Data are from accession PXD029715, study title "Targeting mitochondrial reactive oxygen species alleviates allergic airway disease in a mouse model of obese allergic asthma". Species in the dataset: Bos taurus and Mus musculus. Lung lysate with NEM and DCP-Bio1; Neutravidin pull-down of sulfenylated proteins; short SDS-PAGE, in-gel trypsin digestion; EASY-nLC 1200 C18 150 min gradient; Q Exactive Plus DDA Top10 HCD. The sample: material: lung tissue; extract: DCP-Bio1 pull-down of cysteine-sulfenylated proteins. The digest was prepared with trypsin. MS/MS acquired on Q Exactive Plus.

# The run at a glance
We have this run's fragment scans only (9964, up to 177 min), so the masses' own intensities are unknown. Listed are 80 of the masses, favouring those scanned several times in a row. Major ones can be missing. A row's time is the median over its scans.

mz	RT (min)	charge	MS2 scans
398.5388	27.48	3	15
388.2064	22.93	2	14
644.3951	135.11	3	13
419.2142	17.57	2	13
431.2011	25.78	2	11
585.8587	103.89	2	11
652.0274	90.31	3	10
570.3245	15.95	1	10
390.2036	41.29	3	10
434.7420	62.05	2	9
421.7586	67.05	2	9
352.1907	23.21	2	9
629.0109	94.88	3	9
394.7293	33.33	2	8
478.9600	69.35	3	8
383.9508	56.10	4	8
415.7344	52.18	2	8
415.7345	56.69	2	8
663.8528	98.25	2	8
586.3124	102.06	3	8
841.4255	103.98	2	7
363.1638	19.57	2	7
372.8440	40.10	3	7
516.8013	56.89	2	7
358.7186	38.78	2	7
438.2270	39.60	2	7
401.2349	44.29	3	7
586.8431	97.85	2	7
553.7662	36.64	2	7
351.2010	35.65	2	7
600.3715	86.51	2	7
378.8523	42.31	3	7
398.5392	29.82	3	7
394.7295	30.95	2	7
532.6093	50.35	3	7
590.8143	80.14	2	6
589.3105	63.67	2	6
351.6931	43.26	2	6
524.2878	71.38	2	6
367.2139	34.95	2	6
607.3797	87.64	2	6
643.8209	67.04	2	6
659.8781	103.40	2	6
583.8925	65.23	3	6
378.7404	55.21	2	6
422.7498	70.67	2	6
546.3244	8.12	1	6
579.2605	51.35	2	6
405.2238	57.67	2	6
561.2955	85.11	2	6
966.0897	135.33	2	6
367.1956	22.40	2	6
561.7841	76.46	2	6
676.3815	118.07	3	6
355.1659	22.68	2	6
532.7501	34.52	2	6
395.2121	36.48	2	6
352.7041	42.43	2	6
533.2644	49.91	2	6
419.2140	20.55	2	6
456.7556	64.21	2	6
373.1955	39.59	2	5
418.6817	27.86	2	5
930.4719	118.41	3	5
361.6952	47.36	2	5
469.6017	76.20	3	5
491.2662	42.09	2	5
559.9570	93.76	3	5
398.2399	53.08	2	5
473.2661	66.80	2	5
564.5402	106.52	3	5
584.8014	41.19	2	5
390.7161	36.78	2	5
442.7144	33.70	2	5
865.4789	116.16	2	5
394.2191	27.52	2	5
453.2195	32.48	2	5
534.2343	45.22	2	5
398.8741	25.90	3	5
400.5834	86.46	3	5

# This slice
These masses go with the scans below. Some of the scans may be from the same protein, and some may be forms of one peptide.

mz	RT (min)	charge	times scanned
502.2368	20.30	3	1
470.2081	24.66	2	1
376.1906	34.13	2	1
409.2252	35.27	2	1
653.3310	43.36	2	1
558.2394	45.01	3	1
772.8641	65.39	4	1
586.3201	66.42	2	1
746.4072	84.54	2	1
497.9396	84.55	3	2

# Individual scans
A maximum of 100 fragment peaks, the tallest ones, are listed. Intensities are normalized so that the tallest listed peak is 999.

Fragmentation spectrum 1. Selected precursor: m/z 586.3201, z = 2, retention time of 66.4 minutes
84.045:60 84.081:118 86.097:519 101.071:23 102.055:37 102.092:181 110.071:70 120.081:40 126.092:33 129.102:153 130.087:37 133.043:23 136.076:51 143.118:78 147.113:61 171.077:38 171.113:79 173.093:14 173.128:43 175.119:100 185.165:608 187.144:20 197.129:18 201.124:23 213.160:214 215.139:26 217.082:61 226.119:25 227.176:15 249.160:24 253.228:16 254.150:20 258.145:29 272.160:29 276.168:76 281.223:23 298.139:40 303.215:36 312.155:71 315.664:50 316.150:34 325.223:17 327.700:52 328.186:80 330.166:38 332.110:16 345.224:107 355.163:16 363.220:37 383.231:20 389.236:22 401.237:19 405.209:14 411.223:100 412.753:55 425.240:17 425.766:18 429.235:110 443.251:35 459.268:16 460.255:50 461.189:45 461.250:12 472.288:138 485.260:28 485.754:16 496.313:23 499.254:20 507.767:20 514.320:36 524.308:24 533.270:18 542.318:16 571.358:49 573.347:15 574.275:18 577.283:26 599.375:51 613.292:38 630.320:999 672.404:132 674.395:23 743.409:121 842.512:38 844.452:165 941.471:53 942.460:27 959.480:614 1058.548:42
First choice: LVDTLPQETR
Confidence: 0.99
Other contenders: -
From: Uteroglobin (Scgb1a1, Q06318)
Annotation:
175.119  y1
276.168  y2
405.209  y3
533.270  y4
630.320  y5
315.664  y5^2
743.409  y6
844.452  y7
959.480  y8
1058.548  y9
213.160  b2
328.186  b3
429.235  b4
542.318  b5
613.292  y5-17
941.471  y8-18
942.460  y8-17
411.223  b4-18
524.308  b5-18
185.165  a2
401.237  a4
514.320  a5
187.144  internal TL-28
197.129  internal TL-18
215.139  internal TL
217.082  internal DT
226.119  internal PQ
298.139  internal VDT-18
312.155  internal DTL-18
316.150  internal VDT
330.166  internal DTL
355.163  internal PQE
84.045  immonium E-18
86.097  immonium L/I
101.071  immonium Q
102.055  immonium E

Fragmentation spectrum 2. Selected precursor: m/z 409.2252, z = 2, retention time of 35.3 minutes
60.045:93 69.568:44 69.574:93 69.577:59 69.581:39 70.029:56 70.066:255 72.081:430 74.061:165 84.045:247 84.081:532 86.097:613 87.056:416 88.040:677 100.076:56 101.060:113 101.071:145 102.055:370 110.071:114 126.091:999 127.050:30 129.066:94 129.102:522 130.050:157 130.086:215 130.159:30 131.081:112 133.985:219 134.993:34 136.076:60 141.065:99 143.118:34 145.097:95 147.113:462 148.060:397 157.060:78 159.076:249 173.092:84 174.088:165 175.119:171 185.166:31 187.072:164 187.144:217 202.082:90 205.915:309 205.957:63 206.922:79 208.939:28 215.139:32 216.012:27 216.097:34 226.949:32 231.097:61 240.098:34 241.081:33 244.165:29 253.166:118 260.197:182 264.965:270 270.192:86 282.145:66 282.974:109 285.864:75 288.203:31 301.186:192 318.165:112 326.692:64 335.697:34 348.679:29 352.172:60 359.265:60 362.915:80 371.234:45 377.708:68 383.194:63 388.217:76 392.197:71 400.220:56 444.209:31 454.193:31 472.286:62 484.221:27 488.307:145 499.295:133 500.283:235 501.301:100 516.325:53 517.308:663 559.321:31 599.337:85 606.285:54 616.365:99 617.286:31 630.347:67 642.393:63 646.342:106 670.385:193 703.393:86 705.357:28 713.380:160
First choice: NSQEVLK
Confidence: 0.99
Other contenders: -
From: LIM and calponin homology domains-containing protein 1 (Limch1, Q3UH68)
Annotation:
147.113  y1
260.197  y2
359.265  y3
488.307  y4
616.365  y5
703.393  y6
202.082  b2
129.102  y1-18
130.086  y1-17
599.337  y5-17
87.056  a1
174.088  a2
400.220  precursor-18^2
444.209  internal SQEV
60.045  immonium S
72.081  immonium V
84.045  immonium E-18
84.081  immonium K-17
86.097  immonium L/I
101.071  immonium Q
102.055  immonium E

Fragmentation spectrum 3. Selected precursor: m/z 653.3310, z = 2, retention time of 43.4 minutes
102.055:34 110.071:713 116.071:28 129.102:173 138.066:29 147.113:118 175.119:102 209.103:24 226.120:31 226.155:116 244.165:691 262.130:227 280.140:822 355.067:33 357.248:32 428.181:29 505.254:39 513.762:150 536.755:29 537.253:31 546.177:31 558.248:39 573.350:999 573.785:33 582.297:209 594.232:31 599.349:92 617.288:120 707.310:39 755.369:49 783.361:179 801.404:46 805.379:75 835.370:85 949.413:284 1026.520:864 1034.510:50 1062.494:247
First choice: AAHPQSDGANLPK
Confidence: 0.99
Other contenders: -
From: Glycosylphosphatidylinositol-anchored high density lipoprotein-binding protein 1 (Gpihbp1, Q9D1N2)
Annotation:
147.113  y1
244.165  y2
357.248  y3
599.349  y6
801.404  y8
1026.520  y10
513.762  y10^2
582.297  y11^2
280.140  b3
505.254  b5
707.310  b7
835.370  b9
949.413  b10
1062.494  b11
129.102  y1-18
226.155  y2-18
573.785  y11-17^2
262.130  b3-18
209.103  internal AH
226.120  internal PQ
110.071  immonium H

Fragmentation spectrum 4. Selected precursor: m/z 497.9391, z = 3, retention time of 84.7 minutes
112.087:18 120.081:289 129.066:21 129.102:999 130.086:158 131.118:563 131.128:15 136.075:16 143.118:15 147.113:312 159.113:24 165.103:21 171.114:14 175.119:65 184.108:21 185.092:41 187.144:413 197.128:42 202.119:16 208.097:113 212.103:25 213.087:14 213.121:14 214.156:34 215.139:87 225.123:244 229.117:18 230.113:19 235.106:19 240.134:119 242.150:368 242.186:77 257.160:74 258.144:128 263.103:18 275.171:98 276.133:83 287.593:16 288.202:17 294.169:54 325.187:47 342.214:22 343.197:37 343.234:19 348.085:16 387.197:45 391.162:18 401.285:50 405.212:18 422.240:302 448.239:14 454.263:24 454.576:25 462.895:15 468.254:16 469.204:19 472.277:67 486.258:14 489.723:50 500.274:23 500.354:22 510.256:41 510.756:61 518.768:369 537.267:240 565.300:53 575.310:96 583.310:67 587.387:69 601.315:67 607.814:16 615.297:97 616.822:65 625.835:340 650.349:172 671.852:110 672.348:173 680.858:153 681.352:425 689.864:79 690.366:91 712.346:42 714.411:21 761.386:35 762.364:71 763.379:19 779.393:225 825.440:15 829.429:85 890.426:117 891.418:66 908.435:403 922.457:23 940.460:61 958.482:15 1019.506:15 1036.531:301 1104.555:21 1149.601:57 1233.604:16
First choice: LQTLKEELDFQK
Confidence: 0.99
Other contenders: -
From: Prelamin-A/C (Lmna, P48678)
Annotation:
147.113  y1
275.171  y2
422.240  y3
537.267  y4
650.349  y5
779.393  y6
908.435  y7
1036.531  y8
518.768  y8^2
575.310  y9^2
625.835  y10^2
689.864  y11^2
242.150  b2
343.197  b3
129.102  y1-18
130.086  y1-17
257.160  y2-18
258.144  y2-17
405.212  y3-17
761.386  y6-18
762.364  y6-17
890.426  y7-18
1019.506  y8-17
510.256  y8-17^2
680.858  y11-18^2
681.352  y11-17^2
225.123  b2-17
325.187  b3-18
825.440  b7-17
214.156  a2
187.144  internal TL-28
197.128  internal TL-18
202.119  internal QT-28
212.103  internal QT-18
215.139  internal TL
229.117  internal LD
230.113  internal QT
235.106  internal DF-28
242.186  internal LK
263.103  internal DF
276.133  internal FQ
343.234  internal TLK
391.162  internal DFQ
472.277  internal TLKE
500.274  internal LKEE
120.081  immonium F
690.366  y11^2 iso1

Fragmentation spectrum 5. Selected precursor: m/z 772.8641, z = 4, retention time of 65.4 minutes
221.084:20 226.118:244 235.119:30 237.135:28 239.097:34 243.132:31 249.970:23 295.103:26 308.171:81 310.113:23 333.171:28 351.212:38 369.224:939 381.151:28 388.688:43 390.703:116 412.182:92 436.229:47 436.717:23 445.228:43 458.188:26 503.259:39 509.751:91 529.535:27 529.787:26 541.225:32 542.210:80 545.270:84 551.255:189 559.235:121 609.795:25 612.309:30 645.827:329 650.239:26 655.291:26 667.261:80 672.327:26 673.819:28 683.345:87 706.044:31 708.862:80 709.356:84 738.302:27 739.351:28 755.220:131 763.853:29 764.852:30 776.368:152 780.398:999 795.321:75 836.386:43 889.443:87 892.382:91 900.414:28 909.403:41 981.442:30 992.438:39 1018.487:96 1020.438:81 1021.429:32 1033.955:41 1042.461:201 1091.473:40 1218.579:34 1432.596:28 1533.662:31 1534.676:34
First choice: GIHQDPQLEAEAGAPHC(+57.02)GTNPQPAQDPPR
Confidence: 0.99
Other contenders: -
From: LIM and calponin homology domains-containing protein 1 (Limch1, Q3UH68)
Annotation:
369.224  y3
612.309  y5
683.345  y6
780.398  y7
390.703  y7^2
503.259  y9^2
836.386  y15^2
900.414  y17^2
308.171  b3
436.229  b4
551.255  b5
776.368  b7
388.688  b7^2
889.443  b8
445.228  b8^2
1018.487  b9
509.751  b9^2
545.270  b10^2
1218.579  b11
609.795  b11^2
673.819  b13^2
1042.461  b20^2
351.212  y3-18
333.171  y6-18^2
436.717  b8-17^2
1033.955  b20-17^2
226.118  internal PQ
235.119  internal PH
243.132  internal LE
381.151  internal HQD
412.182  internal PAQD
667.261  internal PHC(+57.02)GTN

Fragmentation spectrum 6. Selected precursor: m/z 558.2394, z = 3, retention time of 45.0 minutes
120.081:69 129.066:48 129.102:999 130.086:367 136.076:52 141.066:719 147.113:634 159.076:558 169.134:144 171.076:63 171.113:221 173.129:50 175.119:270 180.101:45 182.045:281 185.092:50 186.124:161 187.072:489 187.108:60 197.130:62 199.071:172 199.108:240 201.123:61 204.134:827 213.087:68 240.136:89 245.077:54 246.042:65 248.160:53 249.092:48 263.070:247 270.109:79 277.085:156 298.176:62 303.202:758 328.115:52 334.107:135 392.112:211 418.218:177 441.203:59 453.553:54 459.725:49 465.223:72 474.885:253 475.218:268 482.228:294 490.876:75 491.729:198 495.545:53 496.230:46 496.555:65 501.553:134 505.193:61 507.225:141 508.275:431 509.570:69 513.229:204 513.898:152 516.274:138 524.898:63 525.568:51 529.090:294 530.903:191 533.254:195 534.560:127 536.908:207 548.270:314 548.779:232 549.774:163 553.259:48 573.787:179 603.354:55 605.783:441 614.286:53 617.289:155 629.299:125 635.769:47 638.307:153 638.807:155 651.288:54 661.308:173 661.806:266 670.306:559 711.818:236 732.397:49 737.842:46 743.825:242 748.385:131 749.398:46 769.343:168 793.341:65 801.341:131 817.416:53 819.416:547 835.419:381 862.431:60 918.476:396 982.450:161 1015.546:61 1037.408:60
First choice: ADM(+15.99)EDLM(+15.99)SSKDDVGK
Confidence: 0.99
Other contenders: -
From: Myosin-10 (Myh10, Q61879)
Annotation:
147.113  y1
204.134  y2
303.202  y3
533.254  y5
748.385  y7
835.419  y8
982.450  y9
491.729  y9^2
548.270  y10^2
605.783  y11^2
670.306  y12^2
743.825  y13^2
801.341  y14^2
534.560  y14^3
187.072  b2
334.107  b3
129.102  y1-18
130.086  y1-17
186.124  y2-18
187.108  y2-17
516.274  y10-64^2
573.787  y11-64^2
638.307  y12-64^2
769.343  y14-64^2
270.109  b3-64
159.076  a2
536.908  precursor-64^3
392.112  internal DM(+15.99)E
505.193  internal M(+15.99)EDL
638.807  y12-64^2 iso1

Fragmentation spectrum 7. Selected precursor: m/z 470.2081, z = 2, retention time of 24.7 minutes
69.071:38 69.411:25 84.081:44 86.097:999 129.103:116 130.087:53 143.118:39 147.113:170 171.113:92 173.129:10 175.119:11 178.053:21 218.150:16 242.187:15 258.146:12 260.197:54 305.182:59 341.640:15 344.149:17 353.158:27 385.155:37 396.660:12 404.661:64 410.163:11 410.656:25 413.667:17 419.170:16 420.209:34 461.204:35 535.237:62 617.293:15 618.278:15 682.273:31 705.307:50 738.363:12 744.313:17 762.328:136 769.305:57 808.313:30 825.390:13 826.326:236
First choice: IGSM(+15.99)DDSAK
Confidence: 0.99
Other contenders: -
From: Claudin-18 (Cldn18, P56857)
Annotation:
147.113  y1
218.150  y2
305.182  y3
420.209  y4
535.237  y5
682.273  y6
341.640  y6^2
769.305  y7
385.155  y7^2
826.326  y8
413.667  y8^2
171.113  b2
258.146  b3
129.103  y1-18
130.087  y1-17
618.278  y6-64
705.307  y7-64
353.158  y7-64^2
762.328  y8-64
808.313  y8-18
404.661  y8-18^2
143.118  a2
461.204  precursor-18^2
84.081  immonium K-17
86.097  immonium L/I

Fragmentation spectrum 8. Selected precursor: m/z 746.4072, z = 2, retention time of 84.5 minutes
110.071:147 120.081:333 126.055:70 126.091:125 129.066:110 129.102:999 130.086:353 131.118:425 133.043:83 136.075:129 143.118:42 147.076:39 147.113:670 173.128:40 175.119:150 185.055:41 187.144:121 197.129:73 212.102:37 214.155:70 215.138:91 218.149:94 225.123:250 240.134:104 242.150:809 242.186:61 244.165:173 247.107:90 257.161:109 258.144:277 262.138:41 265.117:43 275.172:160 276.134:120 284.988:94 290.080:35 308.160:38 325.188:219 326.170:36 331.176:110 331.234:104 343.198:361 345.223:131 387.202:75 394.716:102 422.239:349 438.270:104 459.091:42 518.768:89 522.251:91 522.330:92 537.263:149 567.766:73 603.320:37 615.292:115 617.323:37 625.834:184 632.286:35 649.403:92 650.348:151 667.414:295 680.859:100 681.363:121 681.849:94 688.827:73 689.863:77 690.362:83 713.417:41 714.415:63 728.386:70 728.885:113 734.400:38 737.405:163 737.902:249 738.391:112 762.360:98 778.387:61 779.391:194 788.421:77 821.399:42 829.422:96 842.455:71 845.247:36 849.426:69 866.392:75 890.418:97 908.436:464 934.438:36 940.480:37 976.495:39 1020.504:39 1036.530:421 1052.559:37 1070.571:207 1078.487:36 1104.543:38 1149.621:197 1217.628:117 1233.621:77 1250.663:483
Same neutral mass as scan 4, at another charge and at about the same time. Shared peaks include that scan's y4, y5, y6, y7, y8, y8^2, y10^2 and y11^2.
First choice: LQTLKEELDFQK
Confidence: 0.99
Other contenders: -
From: Prelamin-A/C (Lmna, P48678)
Annotation:
147.113  y1
275.172  y2
422.239  y3
537.263  y4
650.348  y5
779.391  y6
908.436  y7
1036.530  y8
518.768  y8^2
1149.621  y9
1250.663  y10
625.834  y10^2
689.863  y11^2
242.150  b2
343.198  b3
713.417  b6
842.455  b7
1070.571  b9
129.102  y1-18
130.086  y1-17
257.161  y2-18
258.144  y2-17
762.360  y6-17
890.418  y7-18
617.323  y10-17^2
680.859  y11-18^2
225.123  b2-17
325.188  b3-18
326.170  b3-17
438.270  b4-18
1052.559  b9-18
214.155  a2
737.405  precursor-18^2
187.144  internal TL-28
197.129  internal TL-18
215.138  internal TL
242.186  internal LK
276.134  internal FQ
120.081  immonium F
681.363  y11-18^2 iso1
690.362  y11^2 iso1
737.902  precursor-18^2 iso1

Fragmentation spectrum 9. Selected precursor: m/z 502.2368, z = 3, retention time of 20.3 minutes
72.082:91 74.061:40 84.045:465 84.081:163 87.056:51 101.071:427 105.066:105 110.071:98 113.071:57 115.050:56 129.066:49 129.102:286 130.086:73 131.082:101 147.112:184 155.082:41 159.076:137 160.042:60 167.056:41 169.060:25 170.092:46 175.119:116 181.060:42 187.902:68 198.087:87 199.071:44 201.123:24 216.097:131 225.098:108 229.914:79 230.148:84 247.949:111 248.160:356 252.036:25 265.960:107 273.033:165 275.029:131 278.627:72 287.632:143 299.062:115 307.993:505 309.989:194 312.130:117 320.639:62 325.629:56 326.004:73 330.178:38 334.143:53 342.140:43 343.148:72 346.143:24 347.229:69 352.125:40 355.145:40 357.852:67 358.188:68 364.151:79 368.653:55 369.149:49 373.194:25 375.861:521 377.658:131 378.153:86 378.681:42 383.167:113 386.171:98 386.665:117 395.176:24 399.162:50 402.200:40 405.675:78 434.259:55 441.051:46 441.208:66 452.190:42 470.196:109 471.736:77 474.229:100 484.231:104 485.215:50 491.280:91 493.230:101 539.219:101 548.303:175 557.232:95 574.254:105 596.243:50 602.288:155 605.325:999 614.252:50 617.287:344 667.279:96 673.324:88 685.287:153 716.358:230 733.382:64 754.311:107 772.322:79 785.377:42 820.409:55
First choice: ASSHSSQSQGGGSVTK
Confidence: 0.99
Other contenders: -
From: Prelamin-A/C (Lmna, P48678)
Annotation:
147.112  y1
74.061  y1^2
248.160  y2
347.229  y3
434.259  y4
491.280  y5
548.303  y6
605.325  y7
733.382  y8
820.409  y9
159.076  b2
383.167  b4
470.196  b5
557.232  b6
685.287  b7
343.148  b7^2
772.322  b8
386.665  b8^2
129.102  y1-18
130.086  y1-17
230.148  y2-18
716.358  y8-17
358.188  y8-18^2
402.200  y9-17^2
452.190  b5-18
539.219  b6-18
667.279  b7-18
334.143  b7-18^2
754.311  b8-18
377.658  b8-18^2
378.153  b8-17^2
131.082  a2
312.130  internal SSH
399.162  internal SSHS
72.082  immonium V
84.045  immonium Q-17
84.081  immonium K-17
101.071  immonium Q
110.071  immonium H

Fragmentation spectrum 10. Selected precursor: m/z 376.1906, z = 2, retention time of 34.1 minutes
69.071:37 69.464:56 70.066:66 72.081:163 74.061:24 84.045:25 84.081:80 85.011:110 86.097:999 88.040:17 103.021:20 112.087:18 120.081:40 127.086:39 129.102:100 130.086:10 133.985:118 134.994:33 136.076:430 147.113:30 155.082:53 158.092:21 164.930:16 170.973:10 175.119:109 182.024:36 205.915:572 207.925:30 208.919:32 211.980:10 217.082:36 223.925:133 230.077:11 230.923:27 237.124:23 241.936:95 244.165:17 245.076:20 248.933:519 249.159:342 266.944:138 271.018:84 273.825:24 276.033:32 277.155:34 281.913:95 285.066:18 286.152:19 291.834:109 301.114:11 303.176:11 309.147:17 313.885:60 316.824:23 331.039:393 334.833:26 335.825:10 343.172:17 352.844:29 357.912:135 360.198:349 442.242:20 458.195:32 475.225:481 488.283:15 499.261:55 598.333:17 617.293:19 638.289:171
First choice: IYDGGAR
Confidence: 0.99
Other contenders: -
From: Claudin-18 (Cldn18, P56857)
Annotation:
175.119  y1
303.176  y3
360.198  y4
475.225  y5
638.289  y6
277.155  b2
158.092  y1-17
286.152  y3-17
343.172  y4-17
458.195  y5-17
249.159  a2
230.077  internal DGG
301.114  internal DGGA
86.097  immonium L/I
88.040  immonium D
112.087  immonium R-17
136.076  immonium Y

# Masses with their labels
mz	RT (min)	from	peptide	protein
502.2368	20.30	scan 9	ASSHSSQSQGGGSVTK	Lmna
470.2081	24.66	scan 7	IGSM(+15.99)DDSAK	Cldn18
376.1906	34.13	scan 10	IYDGGAR	Cldn18
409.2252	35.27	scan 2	NSQEVLK	Limch1
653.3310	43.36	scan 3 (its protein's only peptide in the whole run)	AAHPQSDGANLPK	Gpihbp1 (rests on one peptide)
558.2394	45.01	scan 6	ADM(+15.99)EDLM(+15.99)SSKDDVGK	Myh10
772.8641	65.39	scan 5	GIHQDPQLEAEAGAPHC(+57.02)GTNPQPAQDPPR	Limch1
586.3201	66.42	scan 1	LVDTLPQETR	Scgb1a1
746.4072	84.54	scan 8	LQTLKEELDFQK	Lmna
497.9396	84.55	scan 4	LQTLKEELDFQK	Lmna

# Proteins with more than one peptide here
- Scans 2 and 5: 2 peptides of LIM and calponin homology domains-containing protein 1 (Limch1, Q3UH68). These scans cover residues 546-552 and 913-941 of its 1057 residues.
- Scans 4, 8 and 9: 2 peptides of Prelamin-A/C (Lmna, P48678). These scans cover residues 197-208 and 402-417 of its 665 residues.
- Scans 7 and 10: 2 peptides of Claudin-18 (Cldn18, P56857). These scans cover residues 106-114 and 243-249 of its 264 residues.